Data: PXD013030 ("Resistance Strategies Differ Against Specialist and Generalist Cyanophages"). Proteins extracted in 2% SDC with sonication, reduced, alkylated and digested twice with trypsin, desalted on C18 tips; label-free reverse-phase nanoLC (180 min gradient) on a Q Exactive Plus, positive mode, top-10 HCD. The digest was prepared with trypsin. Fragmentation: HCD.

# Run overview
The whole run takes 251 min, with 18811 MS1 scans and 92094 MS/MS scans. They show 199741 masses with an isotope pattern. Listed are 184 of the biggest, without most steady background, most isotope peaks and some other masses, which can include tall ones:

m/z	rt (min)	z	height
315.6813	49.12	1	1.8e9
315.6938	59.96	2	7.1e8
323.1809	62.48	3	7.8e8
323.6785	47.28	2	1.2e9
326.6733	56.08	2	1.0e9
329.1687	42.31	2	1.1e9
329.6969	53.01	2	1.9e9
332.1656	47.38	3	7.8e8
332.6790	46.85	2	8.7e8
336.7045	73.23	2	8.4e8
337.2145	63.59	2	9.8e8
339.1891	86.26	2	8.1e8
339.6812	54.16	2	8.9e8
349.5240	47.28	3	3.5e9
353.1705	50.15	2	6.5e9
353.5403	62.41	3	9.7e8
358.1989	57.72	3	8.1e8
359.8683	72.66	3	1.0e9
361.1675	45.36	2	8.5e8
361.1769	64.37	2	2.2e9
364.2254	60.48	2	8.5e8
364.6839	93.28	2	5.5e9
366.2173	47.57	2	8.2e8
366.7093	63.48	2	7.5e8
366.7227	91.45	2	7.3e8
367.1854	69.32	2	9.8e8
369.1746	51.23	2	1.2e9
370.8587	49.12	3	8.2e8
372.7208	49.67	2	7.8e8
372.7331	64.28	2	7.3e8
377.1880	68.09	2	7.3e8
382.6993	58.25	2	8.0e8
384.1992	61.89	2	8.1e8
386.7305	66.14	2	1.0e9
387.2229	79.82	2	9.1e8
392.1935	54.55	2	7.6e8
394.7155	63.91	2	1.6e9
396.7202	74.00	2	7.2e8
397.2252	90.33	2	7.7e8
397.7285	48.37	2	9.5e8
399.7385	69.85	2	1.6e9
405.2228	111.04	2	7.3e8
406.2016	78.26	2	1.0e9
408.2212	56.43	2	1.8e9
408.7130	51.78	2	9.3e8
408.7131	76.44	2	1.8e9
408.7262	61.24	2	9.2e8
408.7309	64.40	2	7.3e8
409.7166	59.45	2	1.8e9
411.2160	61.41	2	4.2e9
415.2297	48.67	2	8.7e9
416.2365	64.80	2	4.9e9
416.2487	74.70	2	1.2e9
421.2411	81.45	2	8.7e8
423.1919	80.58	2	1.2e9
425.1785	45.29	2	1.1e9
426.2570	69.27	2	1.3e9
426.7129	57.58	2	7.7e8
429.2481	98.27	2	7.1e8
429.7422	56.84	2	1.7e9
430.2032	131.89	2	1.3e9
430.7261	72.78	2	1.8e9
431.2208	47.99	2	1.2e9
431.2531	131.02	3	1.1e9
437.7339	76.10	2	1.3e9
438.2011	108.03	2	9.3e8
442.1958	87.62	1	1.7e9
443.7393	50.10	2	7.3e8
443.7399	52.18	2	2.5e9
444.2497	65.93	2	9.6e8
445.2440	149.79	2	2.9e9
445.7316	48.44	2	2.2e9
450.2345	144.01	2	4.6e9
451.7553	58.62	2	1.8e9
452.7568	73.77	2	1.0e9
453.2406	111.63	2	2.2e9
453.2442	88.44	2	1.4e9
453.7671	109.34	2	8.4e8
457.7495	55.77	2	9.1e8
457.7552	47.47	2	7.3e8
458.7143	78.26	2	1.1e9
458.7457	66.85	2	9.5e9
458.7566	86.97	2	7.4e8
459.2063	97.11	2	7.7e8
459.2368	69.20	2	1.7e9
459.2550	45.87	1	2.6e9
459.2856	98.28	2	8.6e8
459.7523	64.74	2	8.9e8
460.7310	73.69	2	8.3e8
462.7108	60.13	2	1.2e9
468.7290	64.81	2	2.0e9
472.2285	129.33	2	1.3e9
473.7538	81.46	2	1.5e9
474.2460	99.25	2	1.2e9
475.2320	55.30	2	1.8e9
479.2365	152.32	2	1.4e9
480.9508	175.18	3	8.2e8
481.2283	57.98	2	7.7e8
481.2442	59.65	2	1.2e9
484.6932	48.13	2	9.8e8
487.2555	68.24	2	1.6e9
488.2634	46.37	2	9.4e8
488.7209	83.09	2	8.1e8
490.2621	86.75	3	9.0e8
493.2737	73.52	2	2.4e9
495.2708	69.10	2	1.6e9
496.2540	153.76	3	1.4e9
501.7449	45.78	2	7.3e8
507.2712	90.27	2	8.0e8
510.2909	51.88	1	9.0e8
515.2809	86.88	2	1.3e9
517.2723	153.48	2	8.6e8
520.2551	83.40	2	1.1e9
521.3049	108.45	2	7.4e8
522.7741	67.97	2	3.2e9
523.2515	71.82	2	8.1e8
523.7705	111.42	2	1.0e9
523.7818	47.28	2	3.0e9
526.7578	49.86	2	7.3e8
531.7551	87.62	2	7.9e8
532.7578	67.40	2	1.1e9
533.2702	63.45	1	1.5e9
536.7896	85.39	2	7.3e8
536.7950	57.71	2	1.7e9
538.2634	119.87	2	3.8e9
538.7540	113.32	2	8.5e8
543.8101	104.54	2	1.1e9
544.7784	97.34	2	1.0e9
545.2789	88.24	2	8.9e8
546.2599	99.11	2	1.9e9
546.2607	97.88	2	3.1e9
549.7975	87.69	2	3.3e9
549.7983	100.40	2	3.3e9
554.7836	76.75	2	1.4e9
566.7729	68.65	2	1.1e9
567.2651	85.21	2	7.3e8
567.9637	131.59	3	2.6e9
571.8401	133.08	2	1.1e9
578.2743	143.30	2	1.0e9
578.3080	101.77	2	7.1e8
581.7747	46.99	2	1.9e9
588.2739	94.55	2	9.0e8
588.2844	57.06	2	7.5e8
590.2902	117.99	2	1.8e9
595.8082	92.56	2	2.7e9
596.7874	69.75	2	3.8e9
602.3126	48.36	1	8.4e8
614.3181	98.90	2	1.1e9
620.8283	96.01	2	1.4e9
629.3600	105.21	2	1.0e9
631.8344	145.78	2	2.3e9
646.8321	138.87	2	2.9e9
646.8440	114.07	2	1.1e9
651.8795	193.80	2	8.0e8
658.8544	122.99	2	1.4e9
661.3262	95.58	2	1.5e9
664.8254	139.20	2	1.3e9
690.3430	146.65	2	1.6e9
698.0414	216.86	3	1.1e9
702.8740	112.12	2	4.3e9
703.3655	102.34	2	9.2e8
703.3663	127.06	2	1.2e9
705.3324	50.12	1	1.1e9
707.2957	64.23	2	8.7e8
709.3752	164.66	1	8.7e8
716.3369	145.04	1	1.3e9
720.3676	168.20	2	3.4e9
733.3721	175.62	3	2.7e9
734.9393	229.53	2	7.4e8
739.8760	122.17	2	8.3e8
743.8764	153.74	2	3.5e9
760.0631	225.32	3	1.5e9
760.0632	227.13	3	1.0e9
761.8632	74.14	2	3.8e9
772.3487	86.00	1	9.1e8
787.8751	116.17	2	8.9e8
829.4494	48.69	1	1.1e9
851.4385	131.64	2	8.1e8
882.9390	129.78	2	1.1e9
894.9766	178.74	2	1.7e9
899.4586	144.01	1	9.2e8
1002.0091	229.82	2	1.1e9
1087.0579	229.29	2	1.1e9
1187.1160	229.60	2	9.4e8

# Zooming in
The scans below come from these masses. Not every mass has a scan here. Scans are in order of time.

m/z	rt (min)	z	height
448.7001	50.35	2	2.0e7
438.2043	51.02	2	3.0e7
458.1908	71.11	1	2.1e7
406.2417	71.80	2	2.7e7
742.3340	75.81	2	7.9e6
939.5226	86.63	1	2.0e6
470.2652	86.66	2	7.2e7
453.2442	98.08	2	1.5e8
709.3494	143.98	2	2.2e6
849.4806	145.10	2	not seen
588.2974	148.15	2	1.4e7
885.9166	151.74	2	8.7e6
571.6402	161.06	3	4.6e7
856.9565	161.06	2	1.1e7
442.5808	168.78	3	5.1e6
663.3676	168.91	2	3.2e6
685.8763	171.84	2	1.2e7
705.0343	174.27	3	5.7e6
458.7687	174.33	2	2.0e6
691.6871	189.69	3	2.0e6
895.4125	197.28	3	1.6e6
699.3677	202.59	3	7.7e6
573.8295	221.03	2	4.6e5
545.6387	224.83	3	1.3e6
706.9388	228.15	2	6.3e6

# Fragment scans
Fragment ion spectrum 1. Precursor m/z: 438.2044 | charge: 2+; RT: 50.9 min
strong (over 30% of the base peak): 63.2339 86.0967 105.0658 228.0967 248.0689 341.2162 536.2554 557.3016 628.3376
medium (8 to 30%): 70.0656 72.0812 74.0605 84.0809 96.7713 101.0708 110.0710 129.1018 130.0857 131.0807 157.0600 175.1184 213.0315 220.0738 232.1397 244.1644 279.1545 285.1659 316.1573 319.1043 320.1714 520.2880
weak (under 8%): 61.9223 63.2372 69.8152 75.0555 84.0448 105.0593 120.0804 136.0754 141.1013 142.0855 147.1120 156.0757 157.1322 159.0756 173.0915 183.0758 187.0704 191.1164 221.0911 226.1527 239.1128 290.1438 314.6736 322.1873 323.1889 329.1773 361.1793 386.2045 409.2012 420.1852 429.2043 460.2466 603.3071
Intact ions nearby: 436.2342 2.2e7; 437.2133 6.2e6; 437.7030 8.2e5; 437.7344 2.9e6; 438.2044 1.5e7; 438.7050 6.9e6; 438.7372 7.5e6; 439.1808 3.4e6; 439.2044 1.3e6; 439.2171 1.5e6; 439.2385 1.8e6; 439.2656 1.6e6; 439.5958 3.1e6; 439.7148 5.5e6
Suggested sequence: SC[Carbamidomethyl]APVEGR [almost certain, 99%]
Interpreted peaks:
m/z 70.0656: immonium P
m/z 72.0812: immonium V
m/z 84.0448: immonium E-H2O
m/z 175.1184: y1
m/z 220.0738: a2
m/z 232.1397: y2
m/z 248.0689: b2
m/z 279.1545: y5^2
m/z 314.6736: y6^2
m/z 319.1043: b3
m/z 361.1793: y3
m/z 460.2466: y4
m/z 557.3016: y5
m/z 628.3376: y6

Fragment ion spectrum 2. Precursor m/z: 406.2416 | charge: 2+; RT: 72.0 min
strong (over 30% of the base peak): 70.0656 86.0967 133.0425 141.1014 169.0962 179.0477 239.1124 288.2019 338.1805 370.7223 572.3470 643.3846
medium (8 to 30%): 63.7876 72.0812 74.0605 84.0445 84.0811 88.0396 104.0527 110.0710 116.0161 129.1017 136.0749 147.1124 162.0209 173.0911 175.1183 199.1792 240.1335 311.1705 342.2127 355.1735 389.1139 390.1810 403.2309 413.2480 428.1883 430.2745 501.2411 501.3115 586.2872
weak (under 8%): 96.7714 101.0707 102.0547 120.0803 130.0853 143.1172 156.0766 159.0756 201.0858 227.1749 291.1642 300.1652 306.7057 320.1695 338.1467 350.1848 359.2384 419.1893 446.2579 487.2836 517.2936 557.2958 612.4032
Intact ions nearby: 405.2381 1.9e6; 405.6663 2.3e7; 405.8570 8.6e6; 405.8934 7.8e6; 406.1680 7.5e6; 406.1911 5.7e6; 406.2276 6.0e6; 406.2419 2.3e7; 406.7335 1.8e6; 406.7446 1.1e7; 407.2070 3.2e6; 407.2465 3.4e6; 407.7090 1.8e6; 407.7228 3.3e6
Suggested sequence: PAAAAALAR [almost certain, 98%]
Interpreted peaks:
m/z 70.0656: immonium P
m/z 86.0967: immonium L/I
m/z 141.1014: a2
m/z 169.0962: b2
m/z 175.1183: y1
m/z 240.1335: b3
m/z 311.1705: b4
m/z 342.2127: y3-NH3
m/z 359.2384: y3
m/z 413.2480: y4-NH3
m/z 430.2745: y4
m/z 501.3115: y5
m/z 572.3470: y6
m/z 643.3846: y7

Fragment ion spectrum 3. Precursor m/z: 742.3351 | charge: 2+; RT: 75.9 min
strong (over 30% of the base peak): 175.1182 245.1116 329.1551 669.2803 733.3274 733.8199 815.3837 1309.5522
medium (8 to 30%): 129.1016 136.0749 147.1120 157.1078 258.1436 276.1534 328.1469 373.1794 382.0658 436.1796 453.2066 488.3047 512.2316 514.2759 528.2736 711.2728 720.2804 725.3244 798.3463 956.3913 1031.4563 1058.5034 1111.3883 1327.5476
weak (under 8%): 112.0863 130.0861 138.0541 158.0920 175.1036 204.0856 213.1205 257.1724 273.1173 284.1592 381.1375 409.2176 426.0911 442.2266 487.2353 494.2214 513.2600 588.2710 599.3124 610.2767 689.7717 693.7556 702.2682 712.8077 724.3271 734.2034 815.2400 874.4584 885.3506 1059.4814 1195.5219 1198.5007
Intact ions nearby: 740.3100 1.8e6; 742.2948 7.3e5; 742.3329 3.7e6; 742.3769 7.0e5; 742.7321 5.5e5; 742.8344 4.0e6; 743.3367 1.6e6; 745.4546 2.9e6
Suggested sequence: no confident match

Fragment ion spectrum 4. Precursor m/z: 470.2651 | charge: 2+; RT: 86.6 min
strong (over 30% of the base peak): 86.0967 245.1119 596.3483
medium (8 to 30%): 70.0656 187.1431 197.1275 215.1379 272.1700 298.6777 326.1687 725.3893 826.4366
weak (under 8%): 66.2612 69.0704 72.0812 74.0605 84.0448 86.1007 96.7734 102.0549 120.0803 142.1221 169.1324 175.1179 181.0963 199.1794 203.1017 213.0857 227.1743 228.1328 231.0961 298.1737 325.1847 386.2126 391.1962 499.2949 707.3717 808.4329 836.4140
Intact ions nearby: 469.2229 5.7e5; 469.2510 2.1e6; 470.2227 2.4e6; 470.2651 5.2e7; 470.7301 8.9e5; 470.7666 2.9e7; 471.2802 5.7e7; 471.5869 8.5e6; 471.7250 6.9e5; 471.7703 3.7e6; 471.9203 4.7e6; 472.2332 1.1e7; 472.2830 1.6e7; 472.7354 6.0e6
Suggested sequence: ITEPLNPR [almost certain, 99%]
Interpreted peaks:
m/z 70.0656: immonium P
m/z 74.0605: immonium T
m/z 84.0448: immonium E-H2O
m/z 86.0967: immonium L/I
m/z 102.0549: immonium E
m/z 175.1179: y1
m/z 187.1431: a2
m/z 197.1275: b2-H2O
m/z 203.1017: internal TE-CO
m/z 213.0857: internal TE-H2O
m/z 215.1379: b2
m/z 228.1328: internal LN
m/z 231.0961: internal TE
m/z 272.1700: y2
m/z 298.6777: y5^2
m/z 325.1847: internal PLN
m/z 326.1687: b3-H2O
m/z 386.2126: y3
m/z 499.2949: y4
m/z 596.3483: y5
m/z 725.3893: y6
m/z 808.4329: y7-H2O
m/z 826.4366: y7

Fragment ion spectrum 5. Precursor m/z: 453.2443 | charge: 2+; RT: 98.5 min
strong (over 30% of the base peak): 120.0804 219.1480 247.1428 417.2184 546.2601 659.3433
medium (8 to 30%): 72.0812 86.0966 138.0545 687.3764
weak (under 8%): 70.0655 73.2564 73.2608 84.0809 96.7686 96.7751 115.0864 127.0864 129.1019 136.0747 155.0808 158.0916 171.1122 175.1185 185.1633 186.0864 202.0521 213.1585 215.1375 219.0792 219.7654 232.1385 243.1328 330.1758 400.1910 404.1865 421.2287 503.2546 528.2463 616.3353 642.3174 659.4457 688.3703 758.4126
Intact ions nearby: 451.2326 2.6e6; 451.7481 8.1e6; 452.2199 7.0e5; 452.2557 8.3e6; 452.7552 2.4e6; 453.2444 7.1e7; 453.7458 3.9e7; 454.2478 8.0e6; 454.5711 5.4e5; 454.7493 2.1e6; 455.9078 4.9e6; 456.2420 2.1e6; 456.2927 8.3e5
Suggested sequence: FVLEGQGR [almost certain, 99%]
Interpreted peaks:
m/z 72.0812: immonium V
m/z 86.0966: immonium L/I
m/z 120.0804: immonium F
m/z 158.0916: y1-NH3
m/z 175.1185: y1
m/z 185.1633: internal VL-CO
m/z 186.0864: internal GQ
m/z 213.1585: internal VL
m/z 215.1375: internal LE-CO
m/z 219.1480: a2
m/z 232.1385: y2
m/z 243.1328: internal LE
m/z 247.1428: b2
m/z 330.1758: y6^2
m/z 400.1910: y4-NH3
m/z 417.2184: y4
m/z 528.2463: y5-H2O
m/z 546.2601: y5
m/z 642.3174: y6-NH3
m/z 659.3433: y6
m/z 758.4126: y7

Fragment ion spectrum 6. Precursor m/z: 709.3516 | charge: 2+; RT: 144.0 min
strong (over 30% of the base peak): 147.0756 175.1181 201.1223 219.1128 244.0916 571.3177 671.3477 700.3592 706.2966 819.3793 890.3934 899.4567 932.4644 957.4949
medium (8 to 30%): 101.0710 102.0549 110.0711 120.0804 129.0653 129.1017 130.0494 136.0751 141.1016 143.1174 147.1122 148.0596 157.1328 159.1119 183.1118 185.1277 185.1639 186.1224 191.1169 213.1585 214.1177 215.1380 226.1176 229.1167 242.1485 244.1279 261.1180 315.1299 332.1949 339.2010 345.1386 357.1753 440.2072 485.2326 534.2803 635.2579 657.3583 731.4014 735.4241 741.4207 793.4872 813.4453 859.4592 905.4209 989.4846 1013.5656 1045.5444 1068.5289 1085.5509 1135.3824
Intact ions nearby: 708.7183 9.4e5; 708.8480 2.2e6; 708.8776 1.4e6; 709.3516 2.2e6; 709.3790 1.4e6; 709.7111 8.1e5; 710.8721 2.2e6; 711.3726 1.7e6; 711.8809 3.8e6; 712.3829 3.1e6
Suggested sequence: GADQLLLATDEDR picked at isotope +1 [almost certain, 99%]
Interpreted peaks:
m/z 101.0710: a2
m/z 102.0549: immonium E
m/z 129.0653: b2
m/z 175.1181: y1
m/z 244.0916: b3
m/z 315.1299: internal ADQ
m/z 345.1386: y6-NH3^2
m/z 357.1753: internal DQL
m/z 485.2326: b5
m/z 635.2579: y5
m/z 706.2966: y6
m/z 819.3793: y7
m/z 932.4644: y8
m/z 1045.5444: y9

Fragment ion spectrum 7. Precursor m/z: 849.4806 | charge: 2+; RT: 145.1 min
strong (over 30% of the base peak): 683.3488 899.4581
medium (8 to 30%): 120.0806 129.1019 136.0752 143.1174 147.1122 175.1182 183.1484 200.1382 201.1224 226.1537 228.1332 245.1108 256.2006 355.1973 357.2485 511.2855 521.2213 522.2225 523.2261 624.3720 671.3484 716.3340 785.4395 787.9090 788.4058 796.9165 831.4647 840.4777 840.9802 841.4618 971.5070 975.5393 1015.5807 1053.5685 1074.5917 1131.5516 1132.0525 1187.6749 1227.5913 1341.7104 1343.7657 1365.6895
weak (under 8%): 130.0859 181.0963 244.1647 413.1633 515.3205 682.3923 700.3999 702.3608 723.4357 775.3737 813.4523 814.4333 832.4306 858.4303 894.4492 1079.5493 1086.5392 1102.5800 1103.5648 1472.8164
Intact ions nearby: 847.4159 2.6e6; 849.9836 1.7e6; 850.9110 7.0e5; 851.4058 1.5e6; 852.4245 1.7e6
Suggested sequence: KPEGVIVQFGGQTPLK [almost certain, 99%]
Interpreted peaks:
m/z 120.0806: immonium F
m/z 129.1019: y1-H2O
m/z 130.0859: y1-NH3
m/z 147.1122: y1
m/z 226.1537: b2
m/z 355.1973: b3
m/z 357.2485: y3
m/z 511.2855: b5
m/z 624.3720: b6
m/z 682.3923: y7-H2O
m/z 700.3999: y7
m/z 723.4357: b7
m/z 785.4395: y15^2
m/z 840.4777: precursor-H2O^2
m/z 840.9802: precursor-NH3^2
m/z 1074.5917: y10
m/z 1187.6749: y11
m/z 1341.7104: b13
m/z 1343.7657: y13
m/z 1472.8164: y14

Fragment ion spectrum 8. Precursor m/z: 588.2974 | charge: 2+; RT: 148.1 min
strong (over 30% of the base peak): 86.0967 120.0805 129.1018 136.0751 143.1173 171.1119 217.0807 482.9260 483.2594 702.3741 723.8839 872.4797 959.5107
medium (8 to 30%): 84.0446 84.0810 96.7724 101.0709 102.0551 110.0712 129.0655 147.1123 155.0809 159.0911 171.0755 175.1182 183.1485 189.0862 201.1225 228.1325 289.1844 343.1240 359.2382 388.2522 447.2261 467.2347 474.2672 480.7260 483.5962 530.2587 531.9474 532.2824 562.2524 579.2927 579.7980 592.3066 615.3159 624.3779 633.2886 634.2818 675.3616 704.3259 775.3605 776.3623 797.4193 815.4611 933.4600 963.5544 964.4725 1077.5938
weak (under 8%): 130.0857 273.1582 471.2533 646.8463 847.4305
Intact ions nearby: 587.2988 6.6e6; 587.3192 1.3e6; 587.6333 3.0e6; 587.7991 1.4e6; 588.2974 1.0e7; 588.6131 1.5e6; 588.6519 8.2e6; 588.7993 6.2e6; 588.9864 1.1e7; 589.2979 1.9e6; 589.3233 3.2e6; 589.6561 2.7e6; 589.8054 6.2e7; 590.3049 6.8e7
Suggested sequence: TDSGLDIDALR [almost certain, 99%]
Interpreted peaks:
m/z 86.0967: immonium L/I
m/z 175.1182: y1
m/z 189.0862: a2
m/z 217.0807: b2
m/z 343.1240: b4-H2O
m/z 359.2382: y3
m/z 471.2533: y9-H2O^2
m/z 474.2672: y4
m/z 579.2927: precursor-H2O^2
m/z 702.3741: y6
m/z 815.4611: y7
m/z 872.4797: y8
m/z 959.5107: y9

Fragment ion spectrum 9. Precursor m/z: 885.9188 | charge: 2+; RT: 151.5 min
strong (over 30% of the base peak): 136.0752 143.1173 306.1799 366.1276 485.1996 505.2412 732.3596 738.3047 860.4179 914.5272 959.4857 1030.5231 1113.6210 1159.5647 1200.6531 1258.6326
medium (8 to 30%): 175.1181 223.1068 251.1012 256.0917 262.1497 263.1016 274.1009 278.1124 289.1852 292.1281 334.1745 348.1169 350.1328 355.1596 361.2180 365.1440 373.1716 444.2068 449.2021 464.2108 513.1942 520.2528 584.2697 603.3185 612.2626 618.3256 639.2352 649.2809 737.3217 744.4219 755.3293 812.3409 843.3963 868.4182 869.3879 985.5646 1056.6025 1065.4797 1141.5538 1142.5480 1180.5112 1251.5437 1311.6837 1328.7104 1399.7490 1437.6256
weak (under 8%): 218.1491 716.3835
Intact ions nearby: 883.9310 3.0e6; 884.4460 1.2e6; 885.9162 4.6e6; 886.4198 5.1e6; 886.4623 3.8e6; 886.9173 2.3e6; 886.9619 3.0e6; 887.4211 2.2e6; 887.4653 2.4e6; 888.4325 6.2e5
Suggested sequence: YSDFVEAVQANE[Carbamidomethyl]VSR [more likely than not, 70%]
Interpreted peaks:
m/z 136.0752: immonium Y
m/z 175.1181: y1
m/z 223.1068: a2
m/z 251.1012: b2
m/z 262.1497: y2
m/z 263.1016: internal DF
m/z 348.1169: b3-H2O
m/z 350.1328: internal SDF
m/z 355.1596: internal E[Carbamidomethyl]VS-H2O
m/z 361.2180: y3
m/z 366.1276: b3
m/z 373.1716: internal E[Carbamidomethyl]VS
m/z 449.2021: internal SDFV
m/z 485.1996: a4
m/z 513.1942: b4
m/z 584.2697: a5
m/z 612.2626: b5
m/z 732.3596: y6
m/z 812.3409: b7
m/z 843.3963: y7-NH3
m/z 860.4179: y7
m/z 959.4857: y8
m/z 1030.5231: y9
m/z 1141.5538: y10-H2O
m/z 1142.5480: y10-NH3
m/z 1159.5647: y10
m/z 1258.6326: y11

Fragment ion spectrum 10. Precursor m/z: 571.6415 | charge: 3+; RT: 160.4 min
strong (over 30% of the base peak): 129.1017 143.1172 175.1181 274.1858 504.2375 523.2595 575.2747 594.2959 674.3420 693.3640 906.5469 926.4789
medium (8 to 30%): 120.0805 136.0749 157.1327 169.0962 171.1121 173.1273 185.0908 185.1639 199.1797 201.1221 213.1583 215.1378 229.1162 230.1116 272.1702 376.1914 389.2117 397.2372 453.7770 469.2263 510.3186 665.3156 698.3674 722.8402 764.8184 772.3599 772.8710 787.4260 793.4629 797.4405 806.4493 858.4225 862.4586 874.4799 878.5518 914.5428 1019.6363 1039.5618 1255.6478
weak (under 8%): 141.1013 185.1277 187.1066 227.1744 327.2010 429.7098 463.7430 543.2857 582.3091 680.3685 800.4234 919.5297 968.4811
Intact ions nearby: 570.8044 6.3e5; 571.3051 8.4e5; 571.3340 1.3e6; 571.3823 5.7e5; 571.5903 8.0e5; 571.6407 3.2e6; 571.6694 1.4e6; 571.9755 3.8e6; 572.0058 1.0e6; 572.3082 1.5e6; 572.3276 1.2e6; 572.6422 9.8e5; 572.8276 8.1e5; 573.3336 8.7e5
Suggested sequence: IDTKPELEIVADDVR [almost certain, 99%]
Interpreted peaks:
m/z 175.1181: y1
m/z 201.1221: a2
m/z 229.1162: b2
m/z 274.1858: y2
m/z 327.2010: internal TKP
m/z 389.2117: y3
m/z 463.7430: b8^2
m/z 469.2263: internal PELE
m/z 504.2375: y4
m/z 575.2747: y5
m/z 582.3091: internal PELEI
m/z 674.3420: y6
m/z 787.4260: y7
m/z 797.4405: b7
m/z 926.4789: b8
m/z 1039.5618: b9
m/z 1255.6478: y11

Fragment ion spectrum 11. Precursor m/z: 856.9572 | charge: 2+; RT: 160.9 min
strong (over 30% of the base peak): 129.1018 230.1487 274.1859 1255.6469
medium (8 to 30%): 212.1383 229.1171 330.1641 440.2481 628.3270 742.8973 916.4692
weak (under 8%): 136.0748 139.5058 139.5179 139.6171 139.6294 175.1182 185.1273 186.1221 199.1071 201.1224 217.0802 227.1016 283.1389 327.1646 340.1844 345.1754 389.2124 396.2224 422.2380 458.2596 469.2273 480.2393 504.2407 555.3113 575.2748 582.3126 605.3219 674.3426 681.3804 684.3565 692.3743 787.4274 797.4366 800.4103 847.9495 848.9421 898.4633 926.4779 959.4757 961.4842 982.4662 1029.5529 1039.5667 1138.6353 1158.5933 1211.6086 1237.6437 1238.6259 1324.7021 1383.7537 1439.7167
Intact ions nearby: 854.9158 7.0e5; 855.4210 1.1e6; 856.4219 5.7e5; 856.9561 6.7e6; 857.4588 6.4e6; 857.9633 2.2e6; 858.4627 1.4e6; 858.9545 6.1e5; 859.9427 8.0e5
The same neutral mass as scan 10, in a different charge state and at about the same time. Shared peaks include scan 10's y1, y2, y3, y4, y5, y6, y7 and y11.
Suggested sequence: IDTKPELEIVADDVR [almost certain, 99%]
Interpreted peaks:
m/z 175.1182: y1
m/z 199.1071: internal PE-CO
m/z 201.1224: a2
m/z 212.1383: internal TK-H2O
m/z 217.0802: internal DT
m/z 227.1016: internal PE
m/z 229.1171: b2
m/z 230.1487: internal TK
m/z 274.1859: y2
m/z 327.1646: internal DTK-H2O
m/z 330.1641: b3
m/z 340.1844: internal PEL
m/z 345.1754: internal DTK
m/z 389.2124: y3
m/z 440.2481: b4-H2O
m/z 458.2596: b4
m/z 469.2273: internal PELE
m/z 504.2407: y4
m/z 555.3113: b5
m/z 575.2748: y5
m/z 582.3126: internal PELEI
m/z 628.3270: y11^2
m/z 674.3426: y6
m/z 681.3804: internal PELEIV
m/z 684.3565: b6
m/z 692.3743: y12^2
m/z 742.8973: y13^2
m/z 787.4274: y7
m/z 797.4366: b7
m/z 800.4103: y14^2
m/z 847.9495: precursor-H2O^2
m/z 898.4633: y8-H2O
m/z 916.4692: y8
m/z 926.4779: b8
m/z 1029.5529: y9
m/z 1039.5667: b9
m/z 1138.6353: b10
m/z 1158.5933: y10
m/z 1237.6437: y11-H2O
m/z 1238.6259: y11-NH3
m/z 1255.6469: y11
m/z 1324.7021: b12
m/z 1383.7537: y12
m/z 1439.7167: b13

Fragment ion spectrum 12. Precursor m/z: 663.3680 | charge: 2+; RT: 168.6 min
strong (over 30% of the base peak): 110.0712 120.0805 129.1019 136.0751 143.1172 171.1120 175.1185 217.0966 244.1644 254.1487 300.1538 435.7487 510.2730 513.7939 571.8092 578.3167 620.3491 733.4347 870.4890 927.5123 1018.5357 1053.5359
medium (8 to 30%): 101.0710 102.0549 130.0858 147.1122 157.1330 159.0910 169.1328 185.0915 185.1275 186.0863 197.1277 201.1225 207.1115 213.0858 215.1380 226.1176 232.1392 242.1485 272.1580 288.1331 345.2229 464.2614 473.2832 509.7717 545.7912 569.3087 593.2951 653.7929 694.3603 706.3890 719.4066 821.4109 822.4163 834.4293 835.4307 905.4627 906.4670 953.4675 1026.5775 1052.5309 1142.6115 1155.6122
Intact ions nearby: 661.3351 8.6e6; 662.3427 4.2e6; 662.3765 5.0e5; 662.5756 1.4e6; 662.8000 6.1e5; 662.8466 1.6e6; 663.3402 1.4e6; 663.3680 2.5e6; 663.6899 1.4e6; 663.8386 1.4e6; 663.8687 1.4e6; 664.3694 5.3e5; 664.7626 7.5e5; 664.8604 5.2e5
Suggested sequence: GIEVGHIFQLGR [almost certain, 99%]
Interpreted peaks:
m/z 101.0710: immonium Q
m/z 102.0549: immonium E
m/z 110.0712: immonium H
m/z 120.0805: immonium F
m/z 143.1172: a2
m/z 171.1120: b2
m/z 175.1185: y1
m/z 232.1392: y2
m/z 242.1485: internal QL
m/z 272.1580: a3
m/z 300.1538: b3
m/z 345.2229: y3
m/z 435.7487: y7^2
m/z 464.2614: y8^2
m/z 473.2832: y4
m/z 513.7939: y9^2
m/z 569.3087: y10-H2O^2
m/z 578.3167: y10^2
m/z 593.2951: b6
m/z 620.3491: y5
m/z 706.3890: b7
m/z 733.4347: y6
m/z 870.4890: y7
m/z 927.5123: y8
m/z 1026.5775: y9
m/z 1155.6122: y10

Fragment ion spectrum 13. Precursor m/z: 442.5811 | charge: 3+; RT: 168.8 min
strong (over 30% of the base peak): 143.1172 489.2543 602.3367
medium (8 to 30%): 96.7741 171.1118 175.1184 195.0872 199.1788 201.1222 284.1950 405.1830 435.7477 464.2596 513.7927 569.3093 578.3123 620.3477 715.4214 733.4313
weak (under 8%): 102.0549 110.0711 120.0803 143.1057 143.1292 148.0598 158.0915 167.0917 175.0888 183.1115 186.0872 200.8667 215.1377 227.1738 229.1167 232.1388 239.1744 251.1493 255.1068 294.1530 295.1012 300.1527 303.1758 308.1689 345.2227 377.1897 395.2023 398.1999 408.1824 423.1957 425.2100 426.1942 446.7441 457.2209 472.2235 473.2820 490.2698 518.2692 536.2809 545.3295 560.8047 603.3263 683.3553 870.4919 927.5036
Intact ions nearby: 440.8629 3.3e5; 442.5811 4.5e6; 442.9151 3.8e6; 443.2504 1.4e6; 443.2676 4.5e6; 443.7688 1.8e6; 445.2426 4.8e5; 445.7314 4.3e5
The same neutral mass as scan 12, at another charge and at about the same time. Recurring here: that scan's y5, y6, y7, y7^2, y8, y8^2, y9^2 and y10^2.
Suggested sequence: GIEVGHIFQLGR [almost certain, 99%]
Interpreted peaks:
m/z 102.0549: immonium E
m/z 110.0711: immonium H
m/z 120.0803: immonium F
m/z 143.1172: a2
m/z 158.0915: y1-NH3
m/z 167.0917: internal GH-CO
m/z 171.1118: b2
m/z 175.1184: y1
m/z 195.0872: internal GH
m/z 201.1222: internal EV-CO
m/z 229.1167: internal EV
m/z 232.1388: y2
m/z 251.1493: internal HI
m/z 294.1530: internal VGH
m/z 300.1527: b3
m/z 308.1689: internal GHI
m/z 345.2227: y3
m/z 423.1957: internal EVGH
m/z 435.7477: y7^2
m/z 464.2596: y8^2
m/z 473.2820: y4
m/z 513.7927: y9^2
m/z 569.3093: y10-H2O^2
m/z 578.3123: y10^2
m/z 603.3263: y5-NH3
m/z 620.3477: y5
m/z 733.4313: y6
m/z 870.4919: y7
m/z 927.5036: y8

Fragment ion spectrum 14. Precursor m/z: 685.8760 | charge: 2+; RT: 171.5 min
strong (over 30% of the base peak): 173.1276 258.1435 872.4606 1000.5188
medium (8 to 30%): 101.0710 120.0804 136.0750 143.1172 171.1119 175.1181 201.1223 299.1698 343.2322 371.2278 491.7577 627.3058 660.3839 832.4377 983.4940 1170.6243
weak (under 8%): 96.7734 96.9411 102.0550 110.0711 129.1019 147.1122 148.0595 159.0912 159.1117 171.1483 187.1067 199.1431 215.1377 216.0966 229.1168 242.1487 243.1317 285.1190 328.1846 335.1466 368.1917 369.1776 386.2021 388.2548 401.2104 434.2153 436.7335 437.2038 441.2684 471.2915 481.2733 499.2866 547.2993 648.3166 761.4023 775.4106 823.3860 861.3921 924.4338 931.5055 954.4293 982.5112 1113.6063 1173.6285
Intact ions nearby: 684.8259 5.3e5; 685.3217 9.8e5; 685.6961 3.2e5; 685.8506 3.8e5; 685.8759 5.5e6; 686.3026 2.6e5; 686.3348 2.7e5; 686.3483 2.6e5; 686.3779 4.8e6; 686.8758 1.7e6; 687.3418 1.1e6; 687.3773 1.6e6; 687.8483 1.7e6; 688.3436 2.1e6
Suggested sequence: SIGIQPDILVC[Carbamidomethyl]R [almost certain, 99%]
Interpreted peaks:
m/z 101.0710: immonium Q
m/z 143.1172: internal IG-CO
m/z 171.1119: internal IG
m/z 173.1276: a2
m/z 175.1181: y1
m/z 201.1223: b2
m/z 229.1168: internal DI
m/z 242.1487: internal IQ
m/z 258.1435: b3
m/z 299.1698: internal GIQ
m/z 335.1466: y2
m/z 343.2322: a4
m/z 371.2278: b4
m/z 434.2153: y3
m/z 436.7335: y7^2
m/z 441.2684: internal DILV
m/z 471.2915: a5
m/z 481.2733: b5-H2O
m/z 491.7577: y8-H2O^2
m/z 499.2866: b5
m/z 547.2993: y4
m/z 660.3839: y5
m/z 775.4106: y6
m/z 872.4606: y7
m/z 982.5112: y8-H2O
m/z 983.4940: y8-NH3
m/z 1000.5188: y8
m/z 1113.6063: y9
m/z 1170.6243: y10

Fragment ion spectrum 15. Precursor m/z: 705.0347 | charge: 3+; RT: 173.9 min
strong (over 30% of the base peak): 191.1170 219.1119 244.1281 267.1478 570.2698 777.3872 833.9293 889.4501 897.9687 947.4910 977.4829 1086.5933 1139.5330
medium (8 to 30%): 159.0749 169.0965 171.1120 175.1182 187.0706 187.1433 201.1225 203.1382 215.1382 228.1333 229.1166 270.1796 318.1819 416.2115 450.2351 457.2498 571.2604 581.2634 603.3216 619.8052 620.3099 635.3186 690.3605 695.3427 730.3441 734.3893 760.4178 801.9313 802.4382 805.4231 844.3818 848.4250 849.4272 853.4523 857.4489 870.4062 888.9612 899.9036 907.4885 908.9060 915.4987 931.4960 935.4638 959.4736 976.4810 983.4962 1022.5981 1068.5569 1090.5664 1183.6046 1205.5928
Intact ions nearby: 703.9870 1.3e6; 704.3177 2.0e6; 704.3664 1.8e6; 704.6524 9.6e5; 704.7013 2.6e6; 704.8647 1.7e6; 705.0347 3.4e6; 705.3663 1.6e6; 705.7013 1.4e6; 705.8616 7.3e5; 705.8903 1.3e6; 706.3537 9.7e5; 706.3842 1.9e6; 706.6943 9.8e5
Suggested sequence: FAVQLNDTHPAIAVAELM[Oxidation]R picked at isotope +1 [almost certain, 99%]
Interpreted peaks:
m/z 175.1182: y1
m/z 191.1170: a2
m/z 219.1119: b2
m/z 318.1819: b3
m/z 603.3216: y11-H2O^2
m/z 635.3186: y5
m/z 734.3893: y6
m/z 777.3872: y14^2
m/z 801.9313: y15-CH4SO^2
m/z 802.4382: y15-CH4SO^2 13C
m/z 805.4231: y7
m/z 833.9293: y15^2
m/z 888.9612: y16-H2O^2
m/z 889.4501: b8
m/z 897.9687: y16^2
m/z 915.4987: y17-CH4SO^2
m/z 947.4910: y17^2
m/z 1022.5981: y10-CH4SO
m/z 1086.5933: y10

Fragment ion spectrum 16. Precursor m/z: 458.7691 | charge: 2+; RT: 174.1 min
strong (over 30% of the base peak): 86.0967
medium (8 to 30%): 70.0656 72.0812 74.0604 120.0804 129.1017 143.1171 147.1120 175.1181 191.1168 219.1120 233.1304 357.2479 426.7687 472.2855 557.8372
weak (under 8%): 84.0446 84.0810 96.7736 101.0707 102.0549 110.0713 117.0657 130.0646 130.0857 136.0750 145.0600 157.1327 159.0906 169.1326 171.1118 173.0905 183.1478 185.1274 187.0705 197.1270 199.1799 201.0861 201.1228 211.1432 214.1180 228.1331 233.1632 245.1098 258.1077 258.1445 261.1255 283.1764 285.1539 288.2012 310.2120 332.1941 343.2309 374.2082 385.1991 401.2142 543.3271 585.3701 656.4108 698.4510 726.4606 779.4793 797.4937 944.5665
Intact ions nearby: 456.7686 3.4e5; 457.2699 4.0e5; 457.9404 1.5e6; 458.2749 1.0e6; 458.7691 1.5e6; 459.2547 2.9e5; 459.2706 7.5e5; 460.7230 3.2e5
Suggested sequence: M[Oxidation]LLWPIK [highly likely, 90%]
Interpreted peaks:
m/z 70.0656: immonium P
m/z 84.0810: immonium K-NH3
m/z 86.0967: immonium L/I
m/z 129.1017: y1-H2O
m/z 130.0857: y1-NH3
m/z 147.1120: y1
m/z 159.0906: immonium W
m/z 197.1270: b2-CH4SO
m/z 233.1304: a2
m/z 261.1255: b2
m/z 310.2120: b3-CH4SO
m/z 357.2479: y3
m/z 374.2082: b3
m/z 426.7687: precursor-CH4SO^2
m/z 543.3271: y4
m/z 656.4108: y5
Apparently also in the isolation window: SGLGLFANLRPVK/3 at m/z 457.94, with b2 145.0600, b3 258.1445, y3 343.2309, y6 726.4606, y7 797.4937, y8 944.5665

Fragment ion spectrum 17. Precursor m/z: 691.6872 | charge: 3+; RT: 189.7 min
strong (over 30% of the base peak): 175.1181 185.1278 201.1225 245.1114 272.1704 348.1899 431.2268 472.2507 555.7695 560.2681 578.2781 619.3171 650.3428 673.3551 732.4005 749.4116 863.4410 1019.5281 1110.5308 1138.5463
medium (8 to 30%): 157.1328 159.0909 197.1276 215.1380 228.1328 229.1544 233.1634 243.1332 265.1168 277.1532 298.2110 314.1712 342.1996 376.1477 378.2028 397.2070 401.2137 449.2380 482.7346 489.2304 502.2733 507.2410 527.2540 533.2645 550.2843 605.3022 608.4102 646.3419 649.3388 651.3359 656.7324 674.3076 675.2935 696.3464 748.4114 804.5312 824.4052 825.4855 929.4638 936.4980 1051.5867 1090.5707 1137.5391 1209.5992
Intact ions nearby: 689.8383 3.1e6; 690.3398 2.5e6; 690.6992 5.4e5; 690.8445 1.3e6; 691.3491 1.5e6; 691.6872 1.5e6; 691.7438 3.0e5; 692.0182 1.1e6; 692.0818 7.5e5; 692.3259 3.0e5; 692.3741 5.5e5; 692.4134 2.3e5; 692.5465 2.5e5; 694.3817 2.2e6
Suggested sequence: TC[Carbamidomethyl]AHLIQSAAGVMIFAEPR picked at isotope +1 [almost certain, 99%]
Interpreted peaks:
m/z 175.1181: y1
m/z 228.1328: internal AGV
m/z 272.1704: y2
m/z 401.2137: y3
m/z 472.2507: y4
m/z 482.7346: b9-H2O^2
m/z 527.2540: b10^2
m/z 555.7695: b11^2
m/z 605.3022: b12^2
m/z 619.3171: y5
m/z 696.3464: b6
m/z 732.4005: y6
m/z 824.4052: b7
m/z 863.4410: y7
m/z 1019.5281: y9
m/z 1090.5707: y10
m/z 1110.5308: b11
m/z 1209.5992: b12

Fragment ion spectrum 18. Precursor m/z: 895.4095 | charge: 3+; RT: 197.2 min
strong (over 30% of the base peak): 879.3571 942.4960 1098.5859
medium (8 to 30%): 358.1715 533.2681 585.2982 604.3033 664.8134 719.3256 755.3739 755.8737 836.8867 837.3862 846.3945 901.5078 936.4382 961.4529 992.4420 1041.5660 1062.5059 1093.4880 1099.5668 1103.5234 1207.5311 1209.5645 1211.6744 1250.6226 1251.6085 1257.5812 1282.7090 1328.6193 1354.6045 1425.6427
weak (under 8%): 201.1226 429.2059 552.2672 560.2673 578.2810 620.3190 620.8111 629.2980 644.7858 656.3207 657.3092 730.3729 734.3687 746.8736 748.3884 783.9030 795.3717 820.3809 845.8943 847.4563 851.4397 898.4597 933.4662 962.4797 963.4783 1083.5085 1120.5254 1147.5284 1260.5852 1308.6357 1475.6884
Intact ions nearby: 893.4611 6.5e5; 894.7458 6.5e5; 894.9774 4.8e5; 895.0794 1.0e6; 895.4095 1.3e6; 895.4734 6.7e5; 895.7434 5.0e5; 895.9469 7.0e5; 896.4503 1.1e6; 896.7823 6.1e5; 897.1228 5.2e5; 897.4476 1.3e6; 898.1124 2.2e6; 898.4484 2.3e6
Suggested sequence: FGPAELDEHFLAFNTIC[Carbamidomethyl]DATQER picked at isotope +3 [highly likely, 90%]
Interpreted peaks:
m/z 533.2681: y4
m/z 604.3033: y5
m/z 719.3256: y6
m/z 836.8867: b15-NH3^2
m/z 837.3862: b15-NH3^2 13C
m/z 879.3571: y7
m/z 992.4420: y8
m/z 1093.4880: y9
m/z 1207.5311: y10
m/z 1354.6045: y11
m/z 1425.6427: y12

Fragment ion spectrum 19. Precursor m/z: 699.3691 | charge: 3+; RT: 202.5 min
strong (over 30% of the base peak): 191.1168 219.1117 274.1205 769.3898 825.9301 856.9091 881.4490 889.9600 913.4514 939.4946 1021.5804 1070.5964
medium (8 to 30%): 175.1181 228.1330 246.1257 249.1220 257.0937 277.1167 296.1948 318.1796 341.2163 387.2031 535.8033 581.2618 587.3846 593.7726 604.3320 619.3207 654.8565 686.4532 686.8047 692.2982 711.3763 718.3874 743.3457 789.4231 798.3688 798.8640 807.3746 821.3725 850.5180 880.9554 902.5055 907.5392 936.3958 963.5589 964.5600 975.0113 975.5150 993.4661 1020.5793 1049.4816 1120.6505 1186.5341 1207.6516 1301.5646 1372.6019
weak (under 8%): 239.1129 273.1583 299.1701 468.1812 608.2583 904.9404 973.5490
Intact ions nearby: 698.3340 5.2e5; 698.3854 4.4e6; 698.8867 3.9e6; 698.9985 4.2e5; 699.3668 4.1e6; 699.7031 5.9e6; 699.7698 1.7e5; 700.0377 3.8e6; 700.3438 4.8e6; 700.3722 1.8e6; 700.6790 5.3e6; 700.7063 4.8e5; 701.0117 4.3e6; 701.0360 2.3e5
Suggested sequence: FAVQLNDTHPAIAVAELMR [almost certain, 99%]
Interpreted peaks:
m/z 175.1181: y1
m/z 191.1168: a2
m/z 219.1117: b2
m/z 228.1330: internal VQ
m/z 239.1129: internal TH
m/z 299.1701: internal AVQ
m/z 318.1796: b3
m/z 341.2163: internal VQL
m/z 468.1812: internal NDTH
m/z 535.8033: y10^2
m/z 604.3320: y11^2
m/z 619.3207: y5
m/z 654.8565: y12^2
m/z 718.3874: y6
m/z 769.3898: y14^2
m/z 789.4231: y7
m/z 825.9301: y15^2
m/z 880.9554: y16-H2O^2
m/z 881.4490: y16-NH3^2
m/z 889.9600: y16^2
m/z 902.5055: y8
m/z 939.4946: y17^2
m/z 973.5490: y9
m/z 975.0113: y18^2
m/z 975.5150: y18^2 13C
m/z 1070.5964: y10
m/z 1207.6516: y11
Apparently also in the isolation window: EFVGGGYVTVLVR/2 at m/z 698.38, with b2 277.1167, y5 587.3846, y6 686.4532, y9 963.5589, y10 1020.5793

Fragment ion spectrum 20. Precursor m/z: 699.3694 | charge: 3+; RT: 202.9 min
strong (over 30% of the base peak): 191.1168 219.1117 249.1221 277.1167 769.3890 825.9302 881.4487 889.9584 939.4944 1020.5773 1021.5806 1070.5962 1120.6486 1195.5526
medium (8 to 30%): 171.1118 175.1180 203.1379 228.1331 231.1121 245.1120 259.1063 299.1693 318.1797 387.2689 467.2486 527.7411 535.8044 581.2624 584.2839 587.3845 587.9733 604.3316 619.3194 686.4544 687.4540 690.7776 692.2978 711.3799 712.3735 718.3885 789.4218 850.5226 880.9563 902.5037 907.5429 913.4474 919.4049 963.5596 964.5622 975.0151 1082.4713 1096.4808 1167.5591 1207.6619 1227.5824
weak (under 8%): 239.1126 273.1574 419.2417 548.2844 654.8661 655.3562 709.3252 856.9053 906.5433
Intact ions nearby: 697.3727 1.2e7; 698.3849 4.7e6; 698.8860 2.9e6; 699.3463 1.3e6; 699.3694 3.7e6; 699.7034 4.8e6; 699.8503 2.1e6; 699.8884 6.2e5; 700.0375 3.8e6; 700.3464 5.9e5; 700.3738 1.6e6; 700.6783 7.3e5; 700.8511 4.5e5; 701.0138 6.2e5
The same precursor as scan 19 and at about the same time. The peaks in common include scan 19's y10^2, y11, y11^2, y14^2, y15^2, y16^2, y17^2 and y18^2.
Suggested sequence: FAVQLNDTHPAIAVAELMR [almost certain, 99%]
Interpreted peaks:
m/z 171.1118: internal AV
m/z 175.1180: y1
m/z 191.1168: a2
m/z 219.1117: b2
m/z 228.1331: internal VQ
m/z 239.1126: internal TH
m/z 299.1693: internal AVQ
m/z 318.1797: b3
m/z 419.2417: y3
m/z 535.8044: y10^2
m/z 548.2844: y4
m/z 604.3316: y11^2
m/z 619.3194: y5
m/z 655.3562: b6-H2O
m/z 712.3735: y13^2
m/z 718.3885: y6
m/z 769.3890: y14^2
m/z 789.4218: y7
m/z 825.9302: y15^2
m/z 880.9563: y16-H2O^2
m/z 881.4487: y16-NH3^2
m/z 889.9584: y16^2
m/z 902.5037: y8
m/z 939.4944: y17^2
m/z 975.0151: y18^2
m/z 1070.5962: y10
m/z 1207.6619: y11
Apparently also in the isolation window: EFVGGGYVTVLVR/2 at m/z 698.38, with b2 277.1167, y3 387.2689, y5 587.3845, y6 686.4544, y9 963.5596, y10 1020.5773

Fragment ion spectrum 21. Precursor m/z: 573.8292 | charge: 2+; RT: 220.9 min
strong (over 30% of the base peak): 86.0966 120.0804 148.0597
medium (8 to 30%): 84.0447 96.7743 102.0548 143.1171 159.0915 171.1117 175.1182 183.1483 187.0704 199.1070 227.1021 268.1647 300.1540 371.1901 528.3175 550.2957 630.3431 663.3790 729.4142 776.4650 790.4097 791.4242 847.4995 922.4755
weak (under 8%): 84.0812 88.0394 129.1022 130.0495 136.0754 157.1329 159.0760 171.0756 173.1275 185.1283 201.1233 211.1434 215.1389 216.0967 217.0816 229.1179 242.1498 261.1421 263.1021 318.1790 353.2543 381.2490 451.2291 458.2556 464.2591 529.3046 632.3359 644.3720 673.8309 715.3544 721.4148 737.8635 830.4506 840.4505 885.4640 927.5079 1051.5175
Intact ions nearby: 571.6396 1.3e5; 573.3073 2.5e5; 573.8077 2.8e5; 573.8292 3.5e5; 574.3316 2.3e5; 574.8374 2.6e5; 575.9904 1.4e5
Suggested sequence: DALALLVFER [almost certain, 99%]
Interpreted peaks:
m/z 84.0447: immonium E-H2O
m/z 86.0966: immonium L/I
m/z 88.0394: a1
m/z 102.0548: immonium E
m/z 120.0804: immonium F
m/z 157.1329: internal AL-CO
m/z 159.0760: a2
m/z 175.1182: y1
m/z 185.1283: internal AL
m/z 187.0704: b2
m/z 300.1540: b3
m/z 371.1901: b4
m/z 451.2291: y3
m/z 550.2957: y4
m/z 663.3790: y5
m/z 776.4650: y6
m/z 847.4995: y7

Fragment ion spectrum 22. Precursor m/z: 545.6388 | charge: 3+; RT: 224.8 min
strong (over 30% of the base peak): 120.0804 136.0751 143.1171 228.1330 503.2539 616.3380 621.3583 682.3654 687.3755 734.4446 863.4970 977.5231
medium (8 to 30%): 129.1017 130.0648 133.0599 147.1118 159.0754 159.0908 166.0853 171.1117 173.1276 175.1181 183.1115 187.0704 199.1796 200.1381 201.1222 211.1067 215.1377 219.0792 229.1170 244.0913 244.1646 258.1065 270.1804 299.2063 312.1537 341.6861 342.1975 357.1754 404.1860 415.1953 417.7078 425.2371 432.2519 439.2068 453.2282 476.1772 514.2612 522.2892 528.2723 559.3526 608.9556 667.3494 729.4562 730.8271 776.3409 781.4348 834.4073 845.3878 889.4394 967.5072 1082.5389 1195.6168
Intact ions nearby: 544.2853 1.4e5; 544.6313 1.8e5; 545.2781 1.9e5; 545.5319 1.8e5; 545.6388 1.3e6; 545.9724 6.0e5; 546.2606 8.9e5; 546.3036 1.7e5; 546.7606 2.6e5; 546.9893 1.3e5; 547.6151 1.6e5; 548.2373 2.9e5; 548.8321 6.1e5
Suggested sequence: GIGVILDWVPGHFPK [about even, 50%]; alternatively GIGVIIDWVPGHFPK [about even, 50%]
Interpreted peaks for the first candidate:
m/z 120.0804: immonium F
m/z 129.1017: y1-H2O
m/z 143.1171: a2
m/z 147.1118: y1
m/z 159.0908: immonium W
m/z 171.1117: b2
m/z 200.1381: a3
m/z 228.1330: b3
m/z 244.1646: y2
m/z 270.1804: internal IGV
m/z 341.6861: y6^2
m/z 415.1953: internal LDW
m/z 439.2068: internal PGHF
m/z 514.2612: internal LDWV
m/z 682.3654: y6
m/z 687.3755: b13-H2O^2
m/z 781.4348: y7
m/z 967.5072: y8
m/z 1082.5389: y9
m/z 1195.6168: y10

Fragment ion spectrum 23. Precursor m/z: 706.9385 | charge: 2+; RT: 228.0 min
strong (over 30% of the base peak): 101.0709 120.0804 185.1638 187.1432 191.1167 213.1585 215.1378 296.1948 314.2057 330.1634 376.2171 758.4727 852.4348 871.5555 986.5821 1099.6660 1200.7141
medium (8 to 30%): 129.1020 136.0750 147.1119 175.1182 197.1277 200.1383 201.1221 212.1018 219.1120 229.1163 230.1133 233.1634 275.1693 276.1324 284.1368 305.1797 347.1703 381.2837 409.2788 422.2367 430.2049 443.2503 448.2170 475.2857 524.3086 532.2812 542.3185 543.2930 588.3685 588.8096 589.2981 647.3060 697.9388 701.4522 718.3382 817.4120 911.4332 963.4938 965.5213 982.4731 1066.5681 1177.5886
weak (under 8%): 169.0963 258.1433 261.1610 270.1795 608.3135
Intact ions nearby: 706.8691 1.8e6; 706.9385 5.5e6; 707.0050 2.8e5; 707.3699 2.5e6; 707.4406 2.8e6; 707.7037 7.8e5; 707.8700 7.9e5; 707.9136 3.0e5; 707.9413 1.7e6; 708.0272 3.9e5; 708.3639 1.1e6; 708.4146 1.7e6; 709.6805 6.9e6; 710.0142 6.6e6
Suggested sequence: VLTLDIGLLVAGTK [almost certain, 99%]
Interpreted peaks:
m/z 129.1020: y1-H2O
m/z 147.1119: y1
m/z 185.1638: a2
m/z 187.1432: internal LT-CO
m/z 197.1277: internal LT-H2O
m/z 201.1221: internal LD-CO
m/z 212.1018: internal AGT-H2O
m/z 213.1585: b2
m/z 215.1378: internal LT
m/z 229.1163: internal LD
m/z 230.1133: internal AGT
m/z 296.1948: b3-H2O
m/z 305.1797: y3
m/z 314.2057: b3
m/z 330.1634: internal TLD
m/z 376.2171: y4
m/z 409.2788: b4-H2O
m/z 443.2503: internal LTLD
m/z 475.2857: y5
m/z 524.3086: b5-H2O
m/z 542.3185: b5
m/z 588.3685: y6
m/z 701.4522: y7
m/z 758.4727: y8
m/z 871.5555: y9
m/z 986.5821: y10
m/z 1099.6660: y11
m/z 1200.7141: y12
Apparently also in the isolation window: AFQTIFPWFQK/2 at m/z 706.87, with b2 219.1120, y2 275.1693, b3 347.1703, y3 422.2367, b4 448.2170, y4 608.3135, y6 852.4348, y7 965.5213, y8 1066.5681

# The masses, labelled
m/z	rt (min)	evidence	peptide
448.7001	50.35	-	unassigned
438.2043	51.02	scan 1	SC[Carbamidomethyl]APVEGR
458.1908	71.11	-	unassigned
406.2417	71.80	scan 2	PAAAAALAR
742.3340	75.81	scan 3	unassigned
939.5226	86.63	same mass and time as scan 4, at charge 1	ITEPLNPR
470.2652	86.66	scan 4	ITEPLNPR
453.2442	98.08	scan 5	FVLEGQGR
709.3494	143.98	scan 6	GADQLLLATDEDR picked at isotope +1
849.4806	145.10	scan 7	KPEGVIVQFGGQTPLK
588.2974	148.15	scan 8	TDSGLDIDALR
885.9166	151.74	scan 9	YSDFVEAVQANE[Carbamidomethyl]VSR (uncertain)
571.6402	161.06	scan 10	IDTKPELEIVADDVR
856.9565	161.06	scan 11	IDTKPELEIVADDVR
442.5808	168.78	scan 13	GIEVGHIFQLGR
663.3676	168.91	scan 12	GIEVGHIFQLGR
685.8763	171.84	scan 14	SIGIQPDILVC[Carbamidomethyl]R
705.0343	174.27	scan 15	FAVQLNDTHPAIAVAELM[Oxidation]R picked at isotope +1
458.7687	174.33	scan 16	M[Oxidation]LLWPIK
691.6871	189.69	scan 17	TC[Carbamidomethyl]AHLIQSAAGVMIFAEPR picked at isotope +1
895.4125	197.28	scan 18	FGPAELDEHFLAFNTIC[Carbamidomethyl]DATQER picked at isotope +3
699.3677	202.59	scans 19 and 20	FAVQLNDTHPAIAVAELMR
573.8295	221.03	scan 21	DALALLVFER
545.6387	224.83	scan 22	GIGVILDWVPGHFPK (I or L uncertain)
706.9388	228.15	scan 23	VLTLDIGLLVAGTK